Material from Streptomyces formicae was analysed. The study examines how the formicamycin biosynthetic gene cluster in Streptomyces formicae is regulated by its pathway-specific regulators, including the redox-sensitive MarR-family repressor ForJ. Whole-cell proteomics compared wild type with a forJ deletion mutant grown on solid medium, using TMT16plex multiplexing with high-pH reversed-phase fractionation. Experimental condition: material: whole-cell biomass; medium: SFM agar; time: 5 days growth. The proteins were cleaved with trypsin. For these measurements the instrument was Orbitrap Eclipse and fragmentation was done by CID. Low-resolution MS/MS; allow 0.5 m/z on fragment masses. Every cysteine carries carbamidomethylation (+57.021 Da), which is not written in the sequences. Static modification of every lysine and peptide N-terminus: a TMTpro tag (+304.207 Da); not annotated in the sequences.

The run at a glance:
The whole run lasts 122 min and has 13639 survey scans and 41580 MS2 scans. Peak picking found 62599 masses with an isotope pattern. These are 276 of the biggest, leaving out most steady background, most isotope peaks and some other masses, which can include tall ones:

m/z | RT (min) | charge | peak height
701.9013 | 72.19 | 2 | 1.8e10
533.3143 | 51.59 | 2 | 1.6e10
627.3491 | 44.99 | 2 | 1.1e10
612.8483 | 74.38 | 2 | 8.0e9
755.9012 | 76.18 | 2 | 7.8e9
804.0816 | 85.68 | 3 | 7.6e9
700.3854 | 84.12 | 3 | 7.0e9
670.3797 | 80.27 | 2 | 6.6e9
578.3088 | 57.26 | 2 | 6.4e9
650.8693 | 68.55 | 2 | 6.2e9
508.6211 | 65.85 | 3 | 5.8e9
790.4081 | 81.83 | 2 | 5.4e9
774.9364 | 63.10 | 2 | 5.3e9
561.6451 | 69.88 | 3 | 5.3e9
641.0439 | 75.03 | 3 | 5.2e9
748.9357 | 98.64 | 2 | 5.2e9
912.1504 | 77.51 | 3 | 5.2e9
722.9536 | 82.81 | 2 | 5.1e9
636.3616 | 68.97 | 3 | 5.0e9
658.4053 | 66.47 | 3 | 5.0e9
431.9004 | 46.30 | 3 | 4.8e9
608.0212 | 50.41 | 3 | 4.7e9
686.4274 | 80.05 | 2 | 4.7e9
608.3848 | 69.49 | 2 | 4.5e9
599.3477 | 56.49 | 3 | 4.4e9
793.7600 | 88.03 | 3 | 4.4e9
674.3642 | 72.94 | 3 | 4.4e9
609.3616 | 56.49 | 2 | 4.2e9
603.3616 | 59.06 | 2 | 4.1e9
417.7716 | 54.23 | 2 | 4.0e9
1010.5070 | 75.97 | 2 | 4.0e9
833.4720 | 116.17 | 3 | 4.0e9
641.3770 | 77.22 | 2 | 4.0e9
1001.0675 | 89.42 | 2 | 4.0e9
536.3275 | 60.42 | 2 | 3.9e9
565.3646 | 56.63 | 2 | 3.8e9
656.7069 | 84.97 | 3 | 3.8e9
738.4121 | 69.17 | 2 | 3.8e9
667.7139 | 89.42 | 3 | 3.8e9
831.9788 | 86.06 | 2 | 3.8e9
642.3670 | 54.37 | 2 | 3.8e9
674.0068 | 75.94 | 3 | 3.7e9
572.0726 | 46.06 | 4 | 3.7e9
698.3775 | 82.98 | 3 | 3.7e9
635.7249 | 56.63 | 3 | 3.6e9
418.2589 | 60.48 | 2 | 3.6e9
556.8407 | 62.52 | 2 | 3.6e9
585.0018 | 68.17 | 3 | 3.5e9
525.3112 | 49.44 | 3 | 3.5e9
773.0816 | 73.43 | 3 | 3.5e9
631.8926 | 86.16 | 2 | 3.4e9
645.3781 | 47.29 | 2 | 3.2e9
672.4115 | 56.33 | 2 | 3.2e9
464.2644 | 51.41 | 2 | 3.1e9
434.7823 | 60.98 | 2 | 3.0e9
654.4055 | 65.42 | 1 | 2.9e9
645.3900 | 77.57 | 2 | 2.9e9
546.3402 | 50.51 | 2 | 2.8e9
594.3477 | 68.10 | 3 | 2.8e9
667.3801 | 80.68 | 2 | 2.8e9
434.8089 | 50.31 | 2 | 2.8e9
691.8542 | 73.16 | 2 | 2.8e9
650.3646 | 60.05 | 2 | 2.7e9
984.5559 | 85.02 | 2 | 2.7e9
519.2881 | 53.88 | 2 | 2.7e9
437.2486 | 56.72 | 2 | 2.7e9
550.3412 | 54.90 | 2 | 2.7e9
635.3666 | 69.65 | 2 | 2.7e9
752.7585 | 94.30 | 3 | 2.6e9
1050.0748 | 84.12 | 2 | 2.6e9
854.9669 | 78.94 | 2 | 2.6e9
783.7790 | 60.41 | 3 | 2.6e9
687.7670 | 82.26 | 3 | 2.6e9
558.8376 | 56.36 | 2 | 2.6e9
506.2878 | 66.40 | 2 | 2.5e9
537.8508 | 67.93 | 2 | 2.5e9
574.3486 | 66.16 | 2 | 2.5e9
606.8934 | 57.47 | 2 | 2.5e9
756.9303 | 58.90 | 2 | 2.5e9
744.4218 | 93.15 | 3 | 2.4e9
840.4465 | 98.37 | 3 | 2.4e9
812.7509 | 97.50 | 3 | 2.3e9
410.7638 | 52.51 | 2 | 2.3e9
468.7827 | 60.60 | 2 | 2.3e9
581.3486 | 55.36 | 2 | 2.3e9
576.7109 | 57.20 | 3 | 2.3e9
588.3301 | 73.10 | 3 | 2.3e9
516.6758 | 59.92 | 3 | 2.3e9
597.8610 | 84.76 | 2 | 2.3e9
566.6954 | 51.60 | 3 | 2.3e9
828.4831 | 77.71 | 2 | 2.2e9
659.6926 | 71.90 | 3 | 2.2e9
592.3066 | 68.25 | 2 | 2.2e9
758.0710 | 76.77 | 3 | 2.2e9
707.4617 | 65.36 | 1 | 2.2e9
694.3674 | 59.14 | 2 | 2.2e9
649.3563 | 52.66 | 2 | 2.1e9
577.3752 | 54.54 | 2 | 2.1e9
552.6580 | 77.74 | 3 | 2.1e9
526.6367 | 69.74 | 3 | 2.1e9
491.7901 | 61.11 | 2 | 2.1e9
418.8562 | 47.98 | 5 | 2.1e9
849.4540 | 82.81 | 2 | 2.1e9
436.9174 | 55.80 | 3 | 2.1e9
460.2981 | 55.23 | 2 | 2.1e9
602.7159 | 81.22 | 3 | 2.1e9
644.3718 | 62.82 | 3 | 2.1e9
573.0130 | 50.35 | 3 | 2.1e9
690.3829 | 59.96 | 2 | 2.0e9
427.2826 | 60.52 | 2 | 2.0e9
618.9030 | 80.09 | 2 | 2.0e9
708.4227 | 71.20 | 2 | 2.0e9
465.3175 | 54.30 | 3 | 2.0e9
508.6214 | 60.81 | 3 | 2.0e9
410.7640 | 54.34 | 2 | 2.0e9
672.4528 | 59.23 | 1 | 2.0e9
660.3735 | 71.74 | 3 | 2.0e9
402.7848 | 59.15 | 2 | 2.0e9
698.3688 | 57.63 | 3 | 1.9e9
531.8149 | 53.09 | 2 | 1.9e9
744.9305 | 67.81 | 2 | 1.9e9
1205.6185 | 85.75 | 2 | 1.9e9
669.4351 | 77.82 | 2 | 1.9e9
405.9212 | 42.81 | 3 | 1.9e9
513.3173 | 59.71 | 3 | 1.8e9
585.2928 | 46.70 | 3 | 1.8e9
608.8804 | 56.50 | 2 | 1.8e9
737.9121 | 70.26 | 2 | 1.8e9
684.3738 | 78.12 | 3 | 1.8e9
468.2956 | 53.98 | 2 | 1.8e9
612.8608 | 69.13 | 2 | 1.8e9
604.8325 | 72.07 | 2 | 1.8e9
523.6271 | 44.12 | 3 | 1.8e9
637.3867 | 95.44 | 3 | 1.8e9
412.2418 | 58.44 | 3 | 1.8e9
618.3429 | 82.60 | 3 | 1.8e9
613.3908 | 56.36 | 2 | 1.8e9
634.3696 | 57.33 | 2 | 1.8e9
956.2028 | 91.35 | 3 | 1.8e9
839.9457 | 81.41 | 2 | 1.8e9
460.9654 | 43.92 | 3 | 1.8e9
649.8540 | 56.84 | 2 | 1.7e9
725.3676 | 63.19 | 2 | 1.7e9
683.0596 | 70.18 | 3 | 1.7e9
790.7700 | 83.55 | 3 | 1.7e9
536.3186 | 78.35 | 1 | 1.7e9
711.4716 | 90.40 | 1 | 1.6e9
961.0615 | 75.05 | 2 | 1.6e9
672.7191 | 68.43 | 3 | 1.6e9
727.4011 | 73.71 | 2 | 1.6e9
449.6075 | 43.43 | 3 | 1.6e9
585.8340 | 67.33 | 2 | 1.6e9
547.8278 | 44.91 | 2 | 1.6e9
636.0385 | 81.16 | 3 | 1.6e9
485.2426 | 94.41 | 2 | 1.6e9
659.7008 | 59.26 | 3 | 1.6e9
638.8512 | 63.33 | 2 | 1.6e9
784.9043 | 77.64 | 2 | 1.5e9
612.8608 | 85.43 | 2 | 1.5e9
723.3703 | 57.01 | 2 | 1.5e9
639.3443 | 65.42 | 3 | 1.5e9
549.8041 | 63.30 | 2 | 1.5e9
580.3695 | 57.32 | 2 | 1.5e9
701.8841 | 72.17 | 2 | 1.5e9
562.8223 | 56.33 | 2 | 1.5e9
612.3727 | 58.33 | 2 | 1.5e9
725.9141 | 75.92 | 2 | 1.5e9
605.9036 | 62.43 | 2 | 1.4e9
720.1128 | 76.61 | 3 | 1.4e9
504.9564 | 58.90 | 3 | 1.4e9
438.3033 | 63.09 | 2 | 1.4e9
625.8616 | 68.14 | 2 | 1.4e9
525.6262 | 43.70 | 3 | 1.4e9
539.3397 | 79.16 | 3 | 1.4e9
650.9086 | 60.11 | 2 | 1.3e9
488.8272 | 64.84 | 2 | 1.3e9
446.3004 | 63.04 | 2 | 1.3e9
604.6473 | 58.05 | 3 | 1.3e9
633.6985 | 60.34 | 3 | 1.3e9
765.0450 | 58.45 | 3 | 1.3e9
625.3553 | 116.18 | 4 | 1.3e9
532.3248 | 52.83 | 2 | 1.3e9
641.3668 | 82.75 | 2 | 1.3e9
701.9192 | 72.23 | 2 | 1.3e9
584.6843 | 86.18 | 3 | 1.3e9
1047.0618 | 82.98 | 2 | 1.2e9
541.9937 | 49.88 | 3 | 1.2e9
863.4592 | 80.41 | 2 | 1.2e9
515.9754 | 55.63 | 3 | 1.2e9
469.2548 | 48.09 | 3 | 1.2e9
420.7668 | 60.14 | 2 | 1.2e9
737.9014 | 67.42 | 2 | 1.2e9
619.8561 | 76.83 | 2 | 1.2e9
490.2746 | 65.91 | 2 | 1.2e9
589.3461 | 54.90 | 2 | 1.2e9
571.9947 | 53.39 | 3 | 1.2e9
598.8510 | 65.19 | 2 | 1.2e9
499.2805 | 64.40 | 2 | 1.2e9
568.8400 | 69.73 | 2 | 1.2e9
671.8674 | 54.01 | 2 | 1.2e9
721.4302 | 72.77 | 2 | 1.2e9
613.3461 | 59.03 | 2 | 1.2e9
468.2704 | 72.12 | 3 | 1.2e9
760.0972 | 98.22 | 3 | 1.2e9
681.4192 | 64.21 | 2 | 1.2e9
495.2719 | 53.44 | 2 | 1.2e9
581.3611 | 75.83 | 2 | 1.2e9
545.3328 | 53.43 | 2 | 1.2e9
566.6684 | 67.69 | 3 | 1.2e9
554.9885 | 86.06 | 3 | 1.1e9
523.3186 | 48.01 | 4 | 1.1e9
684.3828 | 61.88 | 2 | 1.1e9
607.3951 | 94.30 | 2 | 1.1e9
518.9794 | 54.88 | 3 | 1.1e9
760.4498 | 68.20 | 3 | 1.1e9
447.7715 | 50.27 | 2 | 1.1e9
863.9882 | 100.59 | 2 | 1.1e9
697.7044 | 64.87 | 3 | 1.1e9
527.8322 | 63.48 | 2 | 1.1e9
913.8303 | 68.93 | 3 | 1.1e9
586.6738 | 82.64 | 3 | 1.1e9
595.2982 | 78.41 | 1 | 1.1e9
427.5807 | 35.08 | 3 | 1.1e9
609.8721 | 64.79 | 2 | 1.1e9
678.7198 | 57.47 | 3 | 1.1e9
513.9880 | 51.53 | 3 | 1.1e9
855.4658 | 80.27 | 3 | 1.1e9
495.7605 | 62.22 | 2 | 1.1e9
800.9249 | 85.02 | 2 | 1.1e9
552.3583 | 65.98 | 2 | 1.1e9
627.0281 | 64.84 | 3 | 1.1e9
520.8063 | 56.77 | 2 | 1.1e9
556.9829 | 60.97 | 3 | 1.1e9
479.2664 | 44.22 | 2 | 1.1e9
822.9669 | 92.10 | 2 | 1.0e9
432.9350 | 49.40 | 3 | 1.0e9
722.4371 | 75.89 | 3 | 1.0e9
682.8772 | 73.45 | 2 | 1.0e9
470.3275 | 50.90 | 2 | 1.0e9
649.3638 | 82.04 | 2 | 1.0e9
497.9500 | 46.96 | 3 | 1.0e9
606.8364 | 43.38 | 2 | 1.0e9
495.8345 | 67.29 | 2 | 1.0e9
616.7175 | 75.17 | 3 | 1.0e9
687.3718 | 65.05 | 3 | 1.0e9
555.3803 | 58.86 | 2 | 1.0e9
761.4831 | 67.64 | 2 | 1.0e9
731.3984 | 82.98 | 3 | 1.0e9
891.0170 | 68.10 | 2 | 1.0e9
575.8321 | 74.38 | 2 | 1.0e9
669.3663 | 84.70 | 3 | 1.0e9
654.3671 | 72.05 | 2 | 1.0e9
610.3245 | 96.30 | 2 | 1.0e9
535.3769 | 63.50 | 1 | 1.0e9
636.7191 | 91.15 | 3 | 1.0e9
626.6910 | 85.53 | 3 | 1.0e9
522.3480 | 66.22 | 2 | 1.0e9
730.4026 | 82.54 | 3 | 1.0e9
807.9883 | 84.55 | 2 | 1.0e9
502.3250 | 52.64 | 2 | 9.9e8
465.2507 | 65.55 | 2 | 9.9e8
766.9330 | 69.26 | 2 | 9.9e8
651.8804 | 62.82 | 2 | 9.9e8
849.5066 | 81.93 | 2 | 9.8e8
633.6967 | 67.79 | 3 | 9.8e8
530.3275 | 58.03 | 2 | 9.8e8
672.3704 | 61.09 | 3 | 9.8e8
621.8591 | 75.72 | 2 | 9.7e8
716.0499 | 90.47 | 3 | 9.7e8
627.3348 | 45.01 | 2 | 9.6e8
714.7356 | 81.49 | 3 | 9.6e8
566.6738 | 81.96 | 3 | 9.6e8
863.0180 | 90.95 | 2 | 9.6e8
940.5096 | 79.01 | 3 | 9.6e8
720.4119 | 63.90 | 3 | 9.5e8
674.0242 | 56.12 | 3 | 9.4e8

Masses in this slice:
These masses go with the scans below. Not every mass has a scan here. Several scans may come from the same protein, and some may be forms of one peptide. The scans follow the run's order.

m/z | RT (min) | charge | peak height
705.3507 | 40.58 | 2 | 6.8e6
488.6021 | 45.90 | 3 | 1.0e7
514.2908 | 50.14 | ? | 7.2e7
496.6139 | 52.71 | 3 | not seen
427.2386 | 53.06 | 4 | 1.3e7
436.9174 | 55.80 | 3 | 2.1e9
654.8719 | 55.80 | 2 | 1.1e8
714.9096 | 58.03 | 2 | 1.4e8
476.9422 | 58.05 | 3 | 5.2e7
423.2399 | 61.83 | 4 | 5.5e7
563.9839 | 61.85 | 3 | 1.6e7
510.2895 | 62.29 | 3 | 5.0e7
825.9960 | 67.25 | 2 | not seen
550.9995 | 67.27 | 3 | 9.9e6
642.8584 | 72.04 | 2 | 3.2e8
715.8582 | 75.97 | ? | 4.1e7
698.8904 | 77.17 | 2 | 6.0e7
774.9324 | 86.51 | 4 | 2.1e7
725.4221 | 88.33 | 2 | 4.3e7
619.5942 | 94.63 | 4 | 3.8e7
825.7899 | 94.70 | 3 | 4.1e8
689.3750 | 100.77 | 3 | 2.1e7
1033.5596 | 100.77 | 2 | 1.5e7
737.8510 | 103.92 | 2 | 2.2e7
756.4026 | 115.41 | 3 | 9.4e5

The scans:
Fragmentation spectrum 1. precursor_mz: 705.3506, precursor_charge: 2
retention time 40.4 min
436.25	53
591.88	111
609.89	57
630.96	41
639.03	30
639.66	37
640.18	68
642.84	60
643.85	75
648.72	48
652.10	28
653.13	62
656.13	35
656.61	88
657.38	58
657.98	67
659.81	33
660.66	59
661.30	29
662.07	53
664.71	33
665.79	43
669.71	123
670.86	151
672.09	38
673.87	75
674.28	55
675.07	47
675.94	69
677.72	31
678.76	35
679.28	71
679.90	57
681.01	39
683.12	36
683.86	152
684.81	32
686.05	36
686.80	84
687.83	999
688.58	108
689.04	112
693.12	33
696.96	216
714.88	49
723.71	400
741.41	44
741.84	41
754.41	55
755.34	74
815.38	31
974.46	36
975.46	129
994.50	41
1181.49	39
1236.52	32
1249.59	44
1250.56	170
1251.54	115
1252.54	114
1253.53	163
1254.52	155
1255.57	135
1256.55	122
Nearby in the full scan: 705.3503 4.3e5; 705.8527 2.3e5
Assignments:
656.61,y7+
974.46,y10+ +CGT
436.25,b1+ +M
754.41,b4+ +CGT
975.46,b7-H2O+
Ranked matches:
1. MCGTPAAGNAR	0.90

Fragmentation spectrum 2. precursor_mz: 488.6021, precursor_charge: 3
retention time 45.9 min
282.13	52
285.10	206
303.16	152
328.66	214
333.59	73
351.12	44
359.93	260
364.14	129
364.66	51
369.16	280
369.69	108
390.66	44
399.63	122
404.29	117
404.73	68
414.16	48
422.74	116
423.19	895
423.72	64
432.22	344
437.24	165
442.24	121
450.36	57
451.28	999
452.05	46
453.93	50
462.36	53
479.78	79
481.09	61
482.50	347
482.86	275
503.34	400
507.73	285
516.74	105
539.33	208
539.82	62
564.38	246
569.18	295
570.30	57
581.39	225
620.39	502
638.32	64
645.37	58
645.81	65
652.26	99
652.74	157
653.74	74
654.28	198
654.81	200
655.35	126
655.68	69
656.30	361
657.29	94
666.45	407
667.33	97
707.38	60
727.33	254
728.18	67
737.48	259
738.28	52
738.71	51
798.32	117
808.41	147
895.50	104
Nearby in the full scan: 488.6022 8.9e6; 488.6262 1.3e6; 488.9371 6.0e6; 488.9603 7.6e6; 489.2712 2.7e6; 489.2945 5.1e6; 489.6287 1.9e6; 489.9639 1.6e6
Assignments:
303.16,y3+ +GAR
432.22,y4+ +E
569.18,y5+ +H
656.30,y6+ +S
328.66,y6++
727.33,y7+ +A
364.14,y7++
798.32,y8+ +A
399.63,y8++
404.29,b1+ +V
503.34,b2+ +V
666.45,b3+ +Y
737.48,b4+ +A
808.41,b5+ +A
404.73,b5++
895.50,b6+ +S
516.74,b7++ +H
581.39,b8++ +E
645.37,b10++ +GA
414.16,y4-H2O+
507.73,b7-H2O++
285.10,y5++ or y3-H2O+
482.50,p-H2O+++
570.30,y5+ iso1
657.29,y6+ iso1
667.33,b3+ iso1
728.18,y7+ iso1
Ranked matches:
1. VVYAASHEGAR	0.99

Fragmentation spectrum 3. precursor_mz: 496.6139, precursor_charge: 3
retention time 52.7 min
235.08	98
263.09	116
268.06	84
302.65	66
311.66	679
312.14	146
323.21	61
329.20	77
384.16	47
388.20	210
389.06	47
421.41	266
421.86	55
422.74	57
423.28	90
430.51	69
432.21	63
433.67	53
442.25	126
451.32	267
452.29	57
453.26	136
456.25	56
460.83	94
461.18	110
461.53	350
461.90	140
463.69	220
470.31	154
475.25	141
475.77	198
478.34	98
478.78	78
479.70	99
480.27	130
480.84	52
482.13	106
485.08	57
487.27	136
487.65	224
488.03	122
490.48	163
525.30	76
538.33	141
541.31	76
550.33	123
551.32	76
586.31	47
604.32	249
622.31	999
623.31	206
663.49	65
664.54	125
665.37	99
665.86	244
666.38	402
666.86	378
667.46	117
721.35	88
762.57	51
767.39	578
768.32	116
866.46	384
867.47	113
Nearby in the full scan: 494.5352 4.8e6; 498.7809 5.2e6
Assignments:
388.20,y4+
525.30,y5+ +H
263.09,y5++
622.31,y6+ +P
311.66,y6++
721.35,y7+ +V
604.32,b3+ +ELG
767.39,b4+ +Y
866.46,b5+ +V
389.06,y4+ iso1
623.31,y6+ iso1
768.32,b4+ iso1
867.47,b5+ iso1
Ranked matches:
1. ELGYVPHAAAR	0.99

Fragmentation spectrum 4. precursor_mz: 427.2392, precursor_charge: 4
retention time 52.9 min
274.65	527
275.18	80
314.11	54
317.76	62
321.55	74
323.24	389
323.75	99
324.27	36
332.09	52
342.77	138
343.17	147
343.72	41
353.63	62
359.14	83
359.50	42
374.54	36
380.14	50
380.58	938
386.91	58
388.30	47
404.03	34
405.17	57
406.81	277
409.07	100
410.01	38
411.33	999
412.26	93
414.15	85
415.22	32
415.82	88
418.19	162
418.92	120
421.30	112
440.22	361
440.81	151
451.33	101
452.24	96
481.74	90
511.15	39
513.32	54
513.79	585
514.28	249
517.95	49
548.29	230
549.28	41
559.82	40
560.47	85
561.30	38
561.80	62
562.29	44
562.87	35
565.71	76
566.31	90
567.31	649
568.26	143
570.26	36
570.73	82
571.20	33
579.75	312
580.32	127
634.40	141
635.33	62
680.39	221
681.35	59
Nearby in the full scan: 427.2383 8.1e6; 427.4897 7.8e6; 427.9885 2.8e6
Assignments:
451.33,y1+ +K
548.29,y2+ +P
274.65,y2++
440.22,y5++ +GHH
513.79,y6++ +M[+15.9949]
380.58,y7+++ +L
567.31,b2+ +FD
680.39,b3+ +L
414.15,b4++ +M[+15.9949]
579.75,b7++ +GHH
343.17,y3++ or y6+++
568.26,b2+ iso1
681.35,b3+ iso1
Ranked matches:
1. FDLM[+15.9949]GHHPK	0.99

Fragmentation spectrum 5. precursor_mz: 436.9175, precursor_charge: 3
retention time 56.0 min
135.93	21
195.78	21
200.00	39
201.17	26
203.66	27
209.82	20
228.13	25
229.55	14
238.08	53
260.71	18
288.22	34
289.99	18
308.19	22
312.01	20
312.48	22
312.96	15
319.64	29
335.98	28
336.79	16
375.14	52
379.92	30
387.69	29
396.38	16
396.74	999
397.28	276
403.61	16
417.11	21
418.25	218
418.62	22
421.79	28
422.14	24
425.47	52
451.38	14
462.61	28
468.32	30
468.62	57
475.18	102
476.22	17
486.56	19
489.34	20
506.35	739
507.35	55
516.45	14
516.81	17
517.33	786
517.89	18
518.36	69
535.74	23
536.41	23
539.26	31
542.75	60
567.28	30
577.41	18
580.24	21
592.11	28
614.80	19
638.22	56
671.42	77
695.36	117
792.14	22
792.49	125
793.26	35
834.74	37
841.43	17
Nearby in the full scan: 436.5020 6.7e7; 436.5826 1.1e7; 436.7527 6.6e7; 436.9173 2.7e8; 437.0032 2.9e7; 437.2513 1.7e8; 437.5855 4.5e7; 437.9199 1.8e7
Assignments:
475.18,y3+ +YHR
238.08,y3++
638.22,y4+ +Y
319.64,y4++
695.36,y5+ +G
792.49,y6+ +P
396.74,y6++
418.25,b1+ +I
517.33,b2+ +V
671.42,b4+ +PG
476.22,y3+ iso1
Ranked matches:
1. IVPGYYHR	0.99

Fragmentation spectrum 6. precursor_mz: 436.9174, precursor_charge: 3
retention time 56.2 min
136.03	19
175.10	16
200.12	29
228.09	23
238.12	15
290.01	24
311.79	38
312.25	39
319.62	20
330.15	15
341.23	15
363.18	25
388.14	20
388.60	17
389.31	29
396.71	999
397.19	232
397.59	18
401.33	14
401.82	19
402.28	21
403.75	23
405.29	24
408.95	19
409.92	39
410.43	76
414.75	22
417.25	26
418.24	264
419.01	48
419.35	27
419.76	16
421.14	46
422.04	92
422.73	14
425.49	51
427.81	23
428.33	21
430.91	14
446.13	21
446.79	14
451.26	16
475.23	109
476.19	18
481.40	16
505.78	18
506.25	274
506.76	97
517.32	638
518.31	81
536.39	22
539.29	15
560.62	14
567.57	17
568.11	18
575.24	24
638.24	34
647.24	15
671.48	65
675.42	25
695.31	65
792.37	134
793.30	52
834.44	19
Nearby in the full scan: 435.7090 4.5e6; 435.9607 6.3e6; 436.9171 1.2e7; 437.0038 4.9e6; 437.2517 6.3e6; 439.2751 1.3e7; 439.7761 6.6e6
The same precursor as scan 5 and at about the same time. Shared peaks include that scan's b1+, b2+, b4+, y3+, y4+, y5+, y6+ and y6++.
Assignments:
312.25,y2+ +HR
475.23,y3+ +Y
638.24,y4+ +Y
695.31,y5+ +G
792.37,y6+ +P
396.71,y6++
446.13,y7++ +V
418.24,b1+ +I
517.32,b2+ +V
671.48,b4+ +PG
476.19,y3+ iso1
518.31,b2+ iso1
793.30,y6+ iso1
Ranked matches:
1. IVPGYYHR	0.99

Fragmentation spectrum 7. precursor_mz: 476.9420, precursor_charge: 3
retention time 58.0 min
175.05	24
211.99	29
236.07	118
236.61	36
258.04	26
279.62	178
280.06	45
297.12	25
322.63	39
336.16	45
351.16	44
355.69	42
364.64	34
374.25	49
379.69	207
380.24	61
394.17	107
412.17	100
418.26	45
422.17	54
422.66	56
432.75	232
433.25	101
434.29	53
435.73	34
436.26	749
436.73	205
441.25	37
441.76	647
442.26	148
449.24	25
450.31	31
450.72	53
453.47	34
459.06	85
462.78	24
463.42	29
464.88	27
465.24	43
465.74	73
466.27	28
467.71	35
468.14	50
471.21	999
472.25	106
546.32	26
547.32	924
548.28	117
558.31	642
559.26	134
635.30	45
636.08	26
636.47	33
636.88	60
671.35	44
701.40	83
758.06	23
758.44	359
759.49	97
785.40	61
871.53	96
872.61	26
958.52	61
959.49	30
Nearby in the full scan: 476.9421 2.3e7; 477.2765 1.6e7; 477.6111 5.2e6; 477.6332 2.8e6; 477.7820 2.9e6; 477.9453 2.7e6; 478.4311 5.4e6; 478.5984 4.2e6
Assignments:
175.05,y1+ +R
374.25,y3+ +AQ
471.21,y4+ +P
236.07,y4++
558.31,y5+ +S
279.62,y5++
671.35,y6+ +L
336.16,y6++
785.40,y8+ +GG
441.76,y9++ +P
547.32,b2+ +EI
701.40,b4+ +PG
758.44,b5+ +G
379.69,b5++
871.53,b6+ +L
436.26,b6++
958.52,b7+ +S
432.75,y9-H2O++
472.25,y4+ iso1
548.28,b2+ iso1
559.26,y5+ iso1
759.49,b5+ iso1
872.61,b6+ iso1
959.49,b7+ iso1
Ranked matches:
1. EIPGGLSPAQR	0.99

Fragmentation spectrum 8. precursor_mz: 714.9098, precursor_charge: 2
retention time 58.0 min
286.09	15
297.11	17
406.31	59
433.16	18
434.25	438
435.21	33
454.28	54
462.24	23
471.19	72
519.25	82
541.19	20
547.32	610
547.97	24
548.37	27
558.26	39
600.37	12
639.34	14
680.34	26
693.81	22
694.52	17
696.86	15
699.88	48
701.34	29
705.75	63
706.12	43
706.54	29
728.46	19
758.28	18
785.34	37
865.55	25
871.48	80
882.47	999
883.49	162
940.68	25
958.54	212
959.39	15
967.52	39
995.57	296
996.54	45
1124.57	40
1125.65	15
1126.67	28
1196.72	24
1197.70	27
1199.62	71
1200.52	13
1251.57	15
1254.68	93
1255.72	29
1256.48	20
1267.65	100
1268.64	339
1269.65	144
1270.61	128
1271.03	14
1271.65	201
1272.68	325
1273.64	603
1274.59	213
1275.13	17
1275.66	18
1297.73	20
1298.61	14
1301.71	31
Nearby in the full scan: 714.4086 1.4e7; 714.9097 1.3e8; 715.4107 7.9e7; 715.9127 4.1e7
The same neutral mass as scan 7, at another charge and at about the same time. Shared peaks include that scan's b2+, b4+, b6+, b7+, y4+, y5+ and y8+.
Assignments:
471.19,y4+
558.26,y5+ +S
785.34,y8+ +GGL
882.47,y9+ +P
995.57,y10+ +I
434.25,b1+ +E
547.32,b2+ +I
701.34,b4+ +PG
871.48,b6+ +GL
958.54,b7+ +S
1126.67,b9+ +PA
1254.68,b10+ +Q
454.28,y4-NH3+
541.19,y5-NH3+
940.68,b7-H2O+
406.31,a1+
519.25,a2+
706.12,p-H2O++
435.21,b1+ iso1
883.49,y9+ iso1
959.39,b7+ iso1
996.54,y10+ iso1
1255.72,b10+ iso1
Ranked matches:
1. EIPGGLSPAQR	0.99

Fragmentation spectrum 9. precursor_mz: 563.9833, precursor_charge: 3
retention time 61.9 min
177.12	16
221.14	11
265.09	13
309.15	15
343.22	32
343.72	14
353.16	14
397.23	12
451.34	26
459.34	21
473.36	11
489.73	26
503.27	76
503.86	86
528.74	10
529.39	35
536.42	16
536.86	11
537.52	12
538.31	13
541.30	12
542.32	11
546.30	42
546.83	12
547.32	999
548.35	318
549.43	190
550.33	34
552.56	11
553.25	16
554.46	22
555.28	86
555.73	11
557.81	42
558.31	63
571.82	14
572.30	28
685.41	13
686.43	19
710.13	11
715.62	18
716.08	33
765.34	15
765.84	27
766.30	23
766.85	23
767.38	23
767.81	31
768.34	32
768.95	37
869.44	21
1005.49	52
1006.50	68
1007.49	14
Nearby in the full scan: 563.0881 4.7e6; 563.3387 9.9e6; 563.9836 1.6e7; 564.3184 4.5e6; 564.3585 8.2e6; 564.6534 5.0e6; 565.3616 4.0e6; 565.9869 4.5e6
Assignments:
451.34,y1+ +K
343.22,y3++ +HP
1005.49,b6+
503.27,b6++
Ranked matches:
1. FDLMGHHPK	0.80

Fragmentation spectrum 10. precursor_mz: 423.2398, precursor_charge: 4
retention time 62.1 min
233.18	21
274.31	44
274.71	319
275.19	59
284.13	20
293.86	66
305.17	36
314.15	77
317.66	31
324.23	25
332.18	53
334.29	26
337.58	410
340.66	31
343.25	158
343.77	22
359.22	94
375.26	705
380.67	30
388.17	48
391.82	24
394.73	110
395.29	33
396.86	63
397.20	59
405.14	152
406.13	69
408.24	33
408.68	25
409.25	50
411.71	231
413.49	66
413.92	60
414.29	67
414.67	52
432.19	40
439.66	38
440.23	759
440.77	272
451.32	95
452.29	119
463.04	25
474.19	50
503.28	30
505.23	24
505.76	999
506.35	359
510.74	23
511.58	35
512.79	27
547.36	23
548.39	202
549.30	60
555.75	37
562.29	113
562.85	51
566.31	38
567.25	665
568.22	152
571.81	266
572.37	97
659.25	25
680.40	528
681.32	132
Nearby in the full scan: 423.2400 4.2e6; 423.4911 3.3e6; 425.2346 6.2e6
Compared with scan 4, this peptide measures about 16.00 Da lighter. Recurring here: that scan's b2+, b3+, y1+, y2+ and y5++. Moved by the same mass, divided by the ion's charge: scan 4's b7++ to 571.81, y6++ to 505.76, y7+++ to 375.26.
Assignments:
451.32,y1+ +K
548.39,y2+ +P
343.25,y3++ +H
411.71,y4++ +H
440.23,y5++ +G
505.76,y6++ +M
337.58,y6+++
562.29,y7++ +L
375.26,y7+++
452.29,b1+ +F
567.25,b2+ +D
680.40,b3+ +L
571.81,b7++
568.22,b2+ iso1
681.32,b3+ iso1
Ranked matches:
1. FDLMGHHPK	0.99

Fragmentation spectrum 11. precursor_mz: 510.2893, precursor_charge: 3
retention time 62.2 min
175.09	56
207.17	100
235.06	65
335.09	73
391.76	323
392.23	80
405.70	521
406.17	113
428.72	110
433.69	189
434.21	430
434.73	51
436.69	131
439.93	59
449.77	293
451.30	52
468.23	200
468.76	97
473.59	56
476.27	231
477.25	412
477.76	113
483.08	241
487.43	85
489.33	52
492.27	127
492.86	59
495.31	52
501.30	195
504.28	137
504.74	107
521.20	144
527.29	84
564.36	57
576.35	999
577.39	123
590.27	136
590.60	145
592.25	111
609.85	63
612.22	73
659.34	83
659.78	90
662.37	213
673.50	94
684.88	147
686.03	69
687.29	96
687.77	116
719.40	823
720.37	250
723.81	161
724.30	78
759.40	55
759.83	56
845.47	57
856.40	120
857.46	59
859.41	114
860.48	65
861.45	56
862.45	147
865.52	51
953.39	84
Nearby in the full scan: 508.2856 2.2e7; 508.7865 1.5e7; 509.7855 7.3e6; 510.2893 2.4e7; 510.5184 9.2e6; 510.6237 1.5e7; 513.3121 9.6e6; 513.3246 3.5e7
Assignments:
175.09,y1+ +R
476.27,y4+ +STL
662.37,y5+ +W
719.40,y6+ +G
856.40,y7+ +H
428.72,y7++
953.39,y8+ +P
392.23,b1+ +S
576.35,b3+ +LA
673.50,b4+ +P
405.70,b5++ +H
434.21,b6++ +G
527.29,b7++ +W
477.25,y8++ or a2+
577.39,b3+ iso1
720.37,y6+ iso1
857.46,y7+ iso1
Ranked matches:
1. SLAPHGWSTLR	0.99

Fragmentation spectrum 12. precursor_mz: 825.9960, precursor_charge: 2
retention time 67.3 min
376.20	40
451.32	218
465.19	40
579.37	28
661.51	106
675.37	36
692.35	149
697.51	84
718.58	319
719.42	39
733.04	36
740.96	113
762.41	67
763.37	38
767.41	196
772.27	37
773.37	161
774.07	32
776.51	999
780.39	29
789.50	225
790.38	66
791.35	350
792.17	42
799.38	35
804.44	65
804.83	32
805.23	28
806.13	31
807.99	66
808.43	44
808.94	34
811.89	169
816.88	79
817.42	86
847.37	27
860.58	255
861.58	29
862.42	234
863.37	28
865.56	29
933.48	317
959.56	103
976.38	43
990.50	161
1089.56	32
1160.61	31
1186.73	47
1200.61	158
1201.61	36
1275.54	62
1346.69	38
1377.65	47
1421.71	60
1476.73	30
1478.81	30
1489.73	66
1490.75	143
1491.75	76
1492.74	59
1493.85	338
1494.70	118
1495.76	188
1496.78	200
Assignments:
451.32,y1+ +K
661.51,y3+ +PI
718.58,y4+ +G
789.50,y5+ +A
860.58,y6+ +A
959.56,y7+ +V
1186.73,y9+ +NL
465.19,b1+ +C
579.37,b2+ +N
692.35,b3+ +L
791.35,b4+ +V
862.42,b5+ +A
933.48,b6+ +A
990.50,b7+ +G
1200.61,b9+ +PI
675.37,b3-NH3+
773.37,b4-H2O+
719.42,y4+ iso1
790.38,y5+ iso1
792.17,b4+ iso1
861.58,y6+ iso1
863.37,b5+ iso1
1201.61,b9+ iso1
Ranked matches:
1. CNLVAAGPIK	0.99

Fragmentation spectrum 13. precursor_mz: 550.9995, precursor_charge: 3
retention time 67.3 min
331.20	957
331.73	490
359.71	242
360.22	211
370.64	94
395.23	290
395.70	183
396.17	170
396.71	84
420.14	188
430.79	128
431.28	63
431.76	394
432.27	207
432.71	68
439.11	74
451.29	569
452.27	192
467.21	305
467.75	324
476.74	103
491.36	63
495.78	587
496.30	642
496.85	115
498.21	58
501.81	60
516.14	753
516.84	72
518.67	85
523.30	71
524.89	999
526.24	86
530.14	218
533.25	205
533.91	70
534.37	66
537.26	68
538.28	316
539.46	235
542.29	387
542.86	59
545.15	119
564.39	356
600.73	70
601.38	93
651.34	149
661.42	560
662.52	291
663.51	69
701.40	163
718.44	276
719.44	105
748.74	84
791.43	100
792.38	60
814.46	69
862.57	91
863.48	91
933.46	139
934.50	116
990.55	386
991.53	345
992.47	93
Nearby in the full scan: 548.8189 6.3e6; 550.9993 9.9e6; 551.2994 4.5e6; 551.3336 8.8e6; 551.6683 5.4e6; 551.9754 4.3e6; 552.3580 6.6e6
The same neutral mass as scan 12, in a different charge state and at about the same time. Recurring here: that scan's b4+, b5+, b6+, b7+, y1+, y3+ and y4+.
Assignments:
451.29,y1+ +K
564.39,y2+ +I
661.42,y3+ +P
331.20,y3++
718.44,y4+ +G
359.71,y4++
395.23,y5++ +A
430.79,y6++ +A
791.43,b4+
862.57,b5+ +A
431.76,b5++
933.46,b6+ +A
467.75,b6++
990.55,b7+ +G
495.78,b7++
600.73,b9++ +PI
701.40,y4-NH3+
545.15,p-H2O+++
452.27,y1+ iso1
662.52,y3+ iso1
719.44,y4+ iso1
792.38,b4+ iso1
Ranked matches:
1. CNLVAAGPIK	0.99

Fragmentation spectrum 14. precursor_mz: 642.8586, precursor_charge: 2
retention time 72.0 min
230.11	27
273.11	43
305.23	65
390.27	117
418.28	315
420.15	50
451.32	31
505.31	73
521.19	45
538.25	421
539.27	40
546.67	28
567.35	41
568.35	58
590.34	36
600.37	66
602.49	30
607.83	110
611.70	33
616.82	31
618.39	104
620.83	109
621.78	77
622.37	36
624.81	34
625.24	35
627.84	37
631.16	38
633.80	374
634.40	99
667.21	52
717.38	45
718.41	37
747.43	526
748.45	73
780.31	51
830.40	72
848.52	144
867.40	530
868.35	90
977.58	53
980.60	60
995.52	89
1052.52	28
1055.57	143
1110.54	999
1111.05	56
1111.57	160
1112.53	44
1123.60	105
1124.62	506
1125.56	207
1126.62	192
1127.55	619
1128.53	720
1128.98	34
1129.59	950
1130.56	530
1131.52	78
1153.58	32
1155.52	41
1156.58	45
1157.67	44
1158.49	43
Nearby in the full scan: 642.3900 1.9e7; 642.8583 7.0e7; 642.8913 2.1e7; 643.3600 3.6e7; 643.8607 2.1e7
Assignments:
538.25,y4+
667.21,y5+ +E
780.31,y6+ +I
867.40,y7+ +S
418.28,b1+ +I
505.31,b2+ +S
618.39,b3+ +I
747.43,b4+ +E
848.52,b5+ +T
995.52,b6+ +F
1110.54,b7+ +D
273.11,y2-NH3+
420.15,y3-NH3+
521.19,y4-NH3+
600.37,b3-H2O+
830.40,b5-H2O+
977.58,b6-H2O+
390.27,a1+
590.34,a3+
633.80,p-H2O++
539.27,y4+ iso1
748.45,b4+ iso1
868.35,y7+ iso1
Ranked matches:
1. ISIETFDR	0.99

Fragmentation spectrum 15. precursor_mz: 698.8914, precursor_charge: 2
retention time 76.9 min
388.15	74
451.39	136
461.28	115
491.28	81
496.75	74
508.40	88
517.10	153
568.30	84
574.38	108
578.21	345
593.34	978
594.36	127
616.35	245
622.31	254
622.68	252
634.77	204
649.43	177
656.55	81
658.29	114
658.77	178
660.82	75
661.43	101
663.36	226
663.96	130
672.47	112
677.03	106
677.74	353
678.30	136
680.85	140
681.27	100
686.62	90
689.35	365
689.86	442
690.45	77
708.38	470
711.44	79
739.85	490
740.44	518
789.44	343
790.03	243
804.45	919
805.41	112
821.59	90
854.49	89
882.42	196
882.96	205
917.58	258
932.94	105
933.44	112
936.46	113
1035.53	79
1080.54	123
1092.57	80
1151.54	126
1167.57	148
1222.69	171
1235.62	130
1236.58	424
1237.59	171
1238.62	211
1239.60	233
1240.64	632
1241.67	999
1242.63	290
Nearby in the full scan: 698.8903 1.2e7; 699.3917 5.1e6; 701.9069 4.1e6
Assignments:
593.34,y5+
708.38,y6+ +D
936.46,y8+ +LD
1035.53,y9+ +V
461.28,b2+ +GV
574.38,b3+ +L
689.35,b4+ +D
804.45,b5+ +D
917.58,b6+ +L
1080.54,b7+ +Y
1151.54,b8+ +A
1222.69,b9+ +A
661.43,a4+
689.86,p-H2O++
594.36,y5+ iso1
Ranked matches:
1. GVLDDLYAAR	0.99

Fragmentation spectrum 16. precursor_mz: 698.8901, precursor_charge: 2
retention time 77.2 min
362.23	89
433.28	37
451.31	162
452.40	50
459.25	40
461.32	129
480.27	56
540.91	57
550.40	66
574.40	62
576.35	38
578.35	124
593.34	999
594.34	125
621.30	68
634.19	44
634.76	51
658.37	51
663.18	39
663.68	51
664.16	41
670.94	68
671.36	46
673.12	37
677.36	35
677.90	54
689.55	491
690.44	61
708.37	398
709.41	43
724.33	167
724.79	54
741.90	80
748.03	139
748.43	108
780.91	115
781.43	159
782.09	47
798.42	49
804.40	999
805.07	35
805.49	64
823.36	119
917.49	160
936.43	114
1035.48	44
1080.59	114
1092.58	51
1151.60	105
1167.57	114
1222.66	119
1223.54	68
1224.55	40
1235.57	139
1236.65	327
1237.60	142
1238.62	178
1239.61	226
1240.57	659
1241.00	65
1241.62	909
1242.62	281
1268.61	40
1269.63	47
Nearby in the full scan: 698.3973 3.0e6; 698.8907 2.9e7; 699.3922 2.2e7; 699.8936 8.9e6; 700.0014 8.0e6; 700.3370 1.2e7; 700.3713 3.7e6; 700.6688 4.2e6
The same precursor as scan 15 and at about the same time. Shared peaks include scan 15's b6+, b7+, b8+, b9+, y5+, y6+, y8+ and y9+.
Assignments:
480.27,y4+
593.34,y5+ +L
708.37,y6+ +D
823.36,y7+ +D
936.43,y8+ +L
1035.48,y9+ +V
362.23,b1+ +G
461.32,b2+ +V
574.40,b3+ +L
804.40,b5+ +DD
917.49,b6+ +L
1080.59,b7+ +Y
1151.60,b8+ +A
1222.66,b9+ +A
576.35,y5-NH3+
671.36,b4-H2O+
433.28,a2+
594.34,y5+ iso1
709.41,y6+ iso1
1223.54,b9+ iso1
Ranked matches:
1. GVLDDLYAAR	0.99

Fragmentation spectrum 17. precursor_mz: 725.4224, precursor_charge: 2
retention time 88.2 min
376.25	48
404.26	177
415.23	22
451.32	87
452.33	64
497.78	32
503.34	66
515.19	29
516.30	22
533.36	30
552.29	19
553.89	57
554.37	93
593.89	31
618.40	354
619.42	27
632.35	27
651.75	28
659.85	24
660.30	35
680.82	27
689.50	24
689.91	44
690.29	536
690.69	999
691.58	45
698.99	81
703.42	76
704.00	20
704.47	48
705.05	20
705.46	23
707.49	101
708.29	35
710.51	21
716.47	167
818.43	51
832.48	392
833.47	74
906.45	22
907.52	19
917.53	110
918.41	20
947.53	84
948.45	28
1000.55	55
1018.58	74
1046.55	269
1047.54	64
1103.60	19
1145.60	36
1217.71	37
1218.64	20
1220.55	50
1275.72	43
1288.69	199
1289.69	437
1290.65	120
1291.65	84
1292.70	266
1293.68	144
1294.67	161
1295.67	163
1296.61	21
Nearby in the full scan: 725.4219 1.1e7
Assignments:
533.36,y4+
632.35,y5+ +V
832.48,y7+ +SL
947.53,y8+ +D
1046.55,y9+ +V
404.26,b1+ +V
503.34,b2+ +V
618.40,b3+ +D
818.43,b5+ +SL
917.53,b6+ +V
1018.58,b7+ +T
1275.72,b9+ +WA
415.23,y3-NH3+
1000.55,b7-H2O+
376.25,a1+
716.47,p-H2O++
619.42,b3+ iso1
833.47,y7+ iso1
918.41,b6+ iso1
948.45,y8+ iso1
1047.54,y9+ iso1
Ranked matches:
1. VVDSLVTWAR	0.99

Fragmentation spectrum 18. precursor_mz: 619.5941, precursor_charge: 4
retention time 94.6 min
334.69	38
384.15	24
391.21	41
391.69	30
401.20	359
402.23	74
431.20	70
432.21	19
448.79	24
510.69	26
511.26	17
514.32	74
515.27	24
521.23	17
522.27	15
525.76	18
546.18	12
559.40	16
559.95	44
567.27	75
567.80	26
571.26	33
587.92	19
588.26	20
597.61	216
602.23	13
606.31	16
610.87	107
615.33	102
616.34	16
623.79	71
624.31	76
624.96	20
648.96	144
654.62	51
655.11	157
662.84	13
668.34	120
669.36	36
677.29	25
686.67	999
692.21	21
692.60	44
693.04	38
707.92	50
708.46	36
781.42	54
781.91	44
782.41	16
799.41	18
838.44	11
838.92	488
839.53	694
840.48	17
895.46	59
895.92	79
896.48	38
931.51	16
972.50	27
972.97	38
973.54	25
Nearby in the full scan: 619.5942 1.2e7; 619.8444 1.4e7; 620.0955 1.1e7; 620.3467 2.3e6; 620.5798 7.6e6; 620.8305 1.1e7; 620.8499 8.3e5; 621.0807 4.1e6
Assignments:
401.20,y3+ +PER
514.32,y4+ +I
686.67,y6+ +AT
707.92,b11++
838.92,b13++ +FD
895.46,b14++ +I
668.34,y6-H2O+
615.33,y5+ or y11++
402.23,y3+ iso1
515.27,y4+ iso1
Ranked matches:
1. AGTSYVHLLPAFDIATIPER	0.99

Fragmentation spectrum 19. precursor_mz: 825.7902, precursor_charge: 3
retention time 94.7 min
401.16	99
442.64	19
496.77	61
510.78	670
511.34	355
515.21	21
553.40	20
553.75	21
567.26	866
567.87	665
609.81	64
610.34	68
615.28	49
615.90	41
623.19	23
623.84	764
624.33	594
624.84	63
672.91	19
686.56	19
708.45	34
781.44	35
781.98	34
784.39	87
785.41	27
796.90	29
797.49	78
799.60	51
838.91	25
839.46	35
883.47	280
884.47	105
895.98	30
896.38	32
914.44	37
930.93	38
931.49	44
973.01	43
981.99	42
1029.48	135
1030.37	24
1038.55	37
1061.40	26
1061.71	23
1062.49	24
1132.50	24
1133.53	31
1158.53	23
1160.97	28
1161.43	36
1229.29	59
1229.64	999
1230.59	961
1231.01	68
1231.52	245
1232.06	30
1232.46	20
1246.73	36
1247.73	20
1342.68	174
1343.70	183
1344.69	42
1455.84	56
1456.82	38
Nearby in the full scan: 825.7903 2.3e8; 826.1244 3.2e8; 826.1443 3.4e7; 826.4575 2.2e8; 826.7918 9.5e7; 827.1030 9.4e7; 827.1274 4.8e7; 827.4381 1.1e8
Assignments:
401.16,y3+ +PER
914.44,y8+
1132.50,y10+ +AF
1229.64,y11+ +P
1342.68,y12+ +L
1455.84,y13+ +L
796.90,y14++ +H
784.39,b5+
883.47,b6+ +V
510.78,b7++ +H
1133.53,b8+ +L
1246.73,b9+ +L
623.84,b9++
1343.70,b10+ +P
838.91,b13++ +AFD
930.93,b15++ +IA
896.38,y8-H2O+
567.26,y10++ or b8++
1029.48,b17-H2O++ or b17-NH3++
785.41,b5+ iso1
884.47,b6+ iso1
1230.59,y11+ iso1
1247.73,b9+ iso1
1344.69,b10+ iso1
1456.82,y13+ iso1
Ranked matches:
1. AGTSYVHLLPAFDIATIPER	0.99

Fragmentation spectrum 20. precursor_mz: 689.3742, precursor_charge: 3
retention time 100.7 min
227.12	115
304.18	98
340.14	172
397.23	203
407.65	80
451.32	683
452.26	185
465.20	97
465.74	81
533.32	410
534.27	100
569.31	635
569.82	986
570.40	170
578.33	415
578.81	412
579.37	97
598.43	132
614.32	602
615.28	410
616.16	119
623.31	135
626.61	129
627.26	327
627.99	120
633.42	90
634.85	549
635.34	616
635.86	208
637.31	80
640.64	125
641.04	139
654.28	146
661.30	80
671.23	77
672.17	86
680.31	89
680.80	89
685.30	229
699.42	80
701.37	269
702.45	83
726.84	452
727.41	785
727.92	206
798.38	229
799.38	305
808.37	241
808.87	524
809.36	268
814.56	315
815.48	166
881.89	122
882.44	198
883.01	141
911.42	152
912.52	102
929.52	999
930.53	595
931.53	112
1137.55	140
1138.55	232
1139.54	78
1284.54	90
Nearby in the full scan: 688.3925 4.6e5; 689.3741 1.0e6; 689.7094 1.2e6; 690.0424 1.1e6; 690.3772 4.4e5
Assignments:
304.18,y2+ +ER
451.32,y3+ +F
614.32,y4+ +Y
685.30,y5+ +A
798.38,y6+ +I
1137.55,y9+ +PEL
569.31,y9++
627.26,y10++ +D
533.32,b2+ +EV
701.37,b4+ +PA
814.56,b5+ +L
929.52,b6+ +D
578.33,b8++ +PE
635.34,b9++ +L
727.41,b11++ +IA
808.87,b12++ +Y
882.44,b13++ +F
799.38,b12-H2O++
911.42,y7+ or b6-H2O+
452.26,y3+ iso1
534.27,b2+ iso1
702.45,b4+ iso1
815.48,b5+ iso1
930.53,b6+ iso1
Ranked matches:
1. EVPALDPELIAYFER	0.99

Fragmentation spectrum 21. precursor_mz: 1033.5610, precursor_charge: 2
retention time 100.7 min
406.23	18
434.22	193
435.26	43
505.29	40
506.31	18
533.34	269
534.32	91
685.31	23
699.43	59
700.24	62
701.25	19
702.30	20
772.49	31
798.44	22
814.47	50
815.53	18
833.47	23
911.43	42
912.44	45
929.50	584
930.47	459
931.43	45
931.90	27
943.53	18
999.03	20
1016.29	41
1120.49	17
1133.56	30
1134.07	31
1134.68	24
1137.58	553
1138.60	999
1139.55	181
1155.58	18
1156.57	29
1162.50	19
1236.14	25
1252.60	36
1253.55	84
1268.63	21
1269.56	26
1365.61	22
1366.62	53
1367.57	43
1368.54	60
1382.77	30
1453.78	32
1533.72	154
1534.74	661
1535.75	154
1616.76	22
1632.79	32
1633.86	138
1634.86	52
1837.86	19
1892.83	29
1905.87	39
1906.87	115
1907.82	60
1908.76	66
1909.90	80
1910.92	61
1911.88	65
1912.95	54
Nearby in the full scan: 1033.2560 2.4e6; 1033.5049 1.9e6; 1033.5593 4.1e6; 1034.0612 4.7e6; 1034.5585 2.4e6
Same neutral mass as scan 20, in a different charge state and at about the same time. The peaks in common include scan 20's b2+, b5+, b6+, y5+, y6+ and y9+.
Assignments:
685.31,y5+
798.44,y6+ +I
1137.58,y9+ +PEL
1252.60,y10+ +D
1365.61,y11+ +L
1533.72,y13+ +PA
1632.79,y14+ +V
434.22,b1+ +E
533.34,b2+ +V
814.47,b5+ +PAL
929.50,b6+ +D
1155.58,b8+ +PE
1268.63,b9+ +L
912.44,b6-NH3+
1138.60,b8-NH3+
406.23,a1+
505.29,a2+
435.26,b1+ iso1
534.32,b2+ iso1
815.53,b5+ iso1
1139.55,b8-NH3+ iso1
Ranked matches:
1. EVPALDPELIAYFER	0.99

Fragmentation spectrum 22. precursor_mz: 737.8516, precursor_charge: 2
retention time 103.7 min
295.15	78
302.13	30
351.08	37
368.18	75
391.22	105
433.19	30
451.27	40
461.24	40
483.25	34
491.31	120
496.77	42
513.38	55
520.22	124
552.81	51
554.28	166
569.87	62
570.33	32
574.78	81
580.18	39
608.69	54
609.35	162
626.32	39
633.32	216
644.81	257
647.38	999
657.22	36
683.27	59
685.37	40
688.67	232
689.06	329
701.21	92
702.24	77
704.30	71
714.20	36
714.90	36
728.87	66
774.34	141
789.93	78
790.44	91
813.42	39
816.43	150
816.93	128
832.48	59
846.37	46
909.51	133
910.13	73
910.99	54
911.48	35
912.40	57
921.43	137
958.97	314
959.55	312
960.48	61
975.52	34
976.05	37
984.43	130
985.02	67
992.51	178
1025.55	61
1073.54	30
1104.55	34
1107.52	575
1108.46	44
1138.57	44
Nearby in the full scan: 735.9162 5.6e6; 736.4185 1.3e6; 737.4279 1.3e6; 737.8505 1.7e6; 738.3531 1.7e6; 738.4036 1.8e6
Assignments:
368.18,y2+ +WY
483.25,y3+ +D
554.28,y4+ +A
701.21,y5+ +F
984.43,y7+ +PW
491.31,b2+ +GE
774.34,b4+ +PW
921.43,b5+ +F
992.51,b6+ +A
1107.52,b7+ +D
683.27,y5-H2O+
570.33,b3-H2O+
728.87,p-H2O++
1108.46,b7+ iso1
Ranked matches:
1. GEPWFADWY	0.99

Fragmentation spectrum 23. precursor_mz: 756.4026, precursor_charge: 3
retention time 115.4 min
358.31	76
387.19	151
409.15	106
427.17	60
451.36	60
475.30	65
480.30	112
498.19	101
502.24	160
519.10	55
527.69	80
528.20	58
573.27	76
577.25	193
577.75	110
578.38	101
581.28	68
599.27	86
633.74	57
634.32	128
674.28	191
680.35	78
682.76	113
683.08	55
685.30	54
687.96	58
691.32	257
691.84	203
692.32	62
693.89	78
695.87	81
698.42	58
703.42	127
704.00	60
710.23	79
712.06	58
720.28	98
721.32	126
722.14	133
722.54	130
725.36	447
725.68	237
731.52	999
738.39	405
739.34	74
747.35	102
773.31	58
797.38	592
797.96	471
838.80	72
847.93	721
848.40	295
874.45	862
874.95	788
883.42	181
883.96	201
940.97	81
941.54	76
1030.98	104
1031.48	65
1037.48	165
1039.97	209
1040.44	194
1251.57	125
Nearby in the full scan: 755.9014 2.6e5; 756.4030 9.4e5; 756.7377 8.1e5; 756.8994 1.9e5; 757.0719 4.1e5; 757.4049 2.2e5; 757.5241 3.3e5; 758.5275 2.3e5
Assignments:
387.19,y4+
502.24,y5+ +D
573.27,y6+ +A
674.28,y7+ +T
773.31,y8+ +V
725.36,b4+
527.69,b7++ +AEE
577.25,b8++ +V
634.32,b9++ +L
691.32,b10++ +D
797.38,b12++ +LV
847.93,b13++ +T
883.96,b14++ +A
940.97,b15++ +D
1039.97,b17++ +PT
874.45,b14-H2O++
1030.98,b17-H2O++
Ranked matches:
1. YGSLAEEVLDLVTADPTLG	0.90

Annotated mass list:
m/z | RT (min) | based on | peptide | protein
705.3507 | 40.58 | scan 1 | MCGTPAAGNAR | D-alanyl-D-alanine carboxypeptidase (A0A291Q9J2)
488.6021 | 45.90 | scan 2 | VVYAASHEGAR | glycerol-3-phosphate dehydrogenase (A0A291QDU9)
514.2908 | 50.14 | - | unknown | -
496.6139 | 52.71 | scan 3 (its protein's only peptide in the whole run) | ELGYVPHAAAR | Putative LacI-family transcriptional regulator (A0A291QLA2) (rests on one peptide)
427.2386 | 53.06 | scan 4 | FDLM[+15.9949]GHHPK | Neopullulanase / Maltodextrin glucosidase (A0A291Q692)
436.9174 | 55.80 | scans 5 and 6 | IVPGYYHR | Neopullulanase / Maltodextrin glucosidase (A0A291Q692)
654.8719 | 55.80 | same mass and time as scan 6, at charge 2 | IVPGYYHR | Neopullulanase / Maltodextrin glucosidase (A0A291Q692)
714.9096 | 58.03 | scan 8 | EIPGGLSPAQR | Neopullulanase / Maltodextrin glucosidase (A0A291Q692)
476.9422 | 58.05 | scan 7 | EIPGGLSPAQR | Neopullulanase / Maltodextrin glucosidase (A0A291Q692)
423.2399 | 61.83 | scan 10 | FDLMGHHPK | Neopullulanase / Maltodextrin glucosidase (A0A291Q692)
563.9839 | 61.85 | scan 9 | FDLMGHHPK (uncertain) | Neopullulanase / Maltodextrin glucosidase (A0A291Q692), if the peptide is right
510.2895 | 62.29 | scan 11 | SLAPHGWSTLR | Neopullulanase / Maltodextrin glucosidase (A0A291Q692)
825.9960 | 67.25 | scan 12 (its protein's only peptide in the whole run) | CNLVAAGPIK | Enoyl-[acyl-carrier-protein] reductase [NADH] (A0A291QJR2) (rests on one peptide)
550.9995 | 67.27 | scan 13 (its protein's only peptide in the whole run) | CNLVAAGPIK | Enoyl-[acyl-carrier-protein] reductase [NADH] (A0A291QJR2) (rests on one peptide)
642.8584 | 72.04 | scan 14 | ISIETFDR | glycerol-3-phosphate dehydrogenase (A0A291QDU9)
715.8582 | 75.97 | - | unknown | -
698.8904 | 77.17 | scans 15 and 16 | GVLDDLYAAR | Neopullulanase / Maltodextrin glucosidase (A0A291Q692)
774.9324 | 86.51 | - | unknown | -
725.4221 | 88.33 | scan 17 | VVDSLVTWAR | Neopullulanase / Maltodextrin glucosidase (A0A291Q692)
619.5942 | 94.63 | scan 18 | AGTSYVHLLPAFDIATIPER | Neopullulanase / Maltodextrin glucosidase (A0A291Q692)
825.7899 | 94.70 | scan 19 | AGTSYVHLLPAFDIATIPER | Neopullulanase / Maltodextrin glucosidase (A0A291Q692)
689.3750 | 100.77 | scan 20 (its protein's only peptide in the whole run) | EVPALDPELIAYFER | Oxidoreductase with transcriptional repressor domain (A0A291QKY2) (rests on one peptide)
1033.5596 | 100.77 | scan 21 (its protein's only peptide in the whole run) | EVPALDPELIAYFER | Oxidoreductase with transcriptional repressor domain (A0A291QKY2) (rests on one peptide)
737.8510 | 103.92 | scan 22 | GEPWFADWY | D-alanyl-D-alanine carboxypeptidase (A0A291Q9J2)
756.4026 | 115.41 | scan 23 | YGSLAEEVLDLVTADPTLG | glycerol-3-phosphate dehydrogenase (A0A291QDU9)

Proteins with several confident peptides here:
- Scans 1 and 22: 2 peptides of D-alanyl-D-alanine carboxypeptidase (KY5_3125c, A0A291Q9J2). These scans cover residues 407-415 and 436-446 of its 530 residues.
- Scans 2, 14 and 23: 3 peptides of glycerol-3-phosphate dehydrogenase (KY5_4861, A0A291QDU9). These scans cover residues 445-463, 477-487 and 499-506 of its 569 residues.
- Scans 4, 5, 6, 7, 8, 10, 11, 15, 16, 17, 18 and 19: 7 peptides of Neopullulanase / Maltodextrin glucosidase (KY5_2221c, A0A291Q692). These scans cover residues 99-109, 160-169, 274-284, 339-358, 458-465, 492-501 and 510-518 of its 906 residues. Scan 9 may belong here too.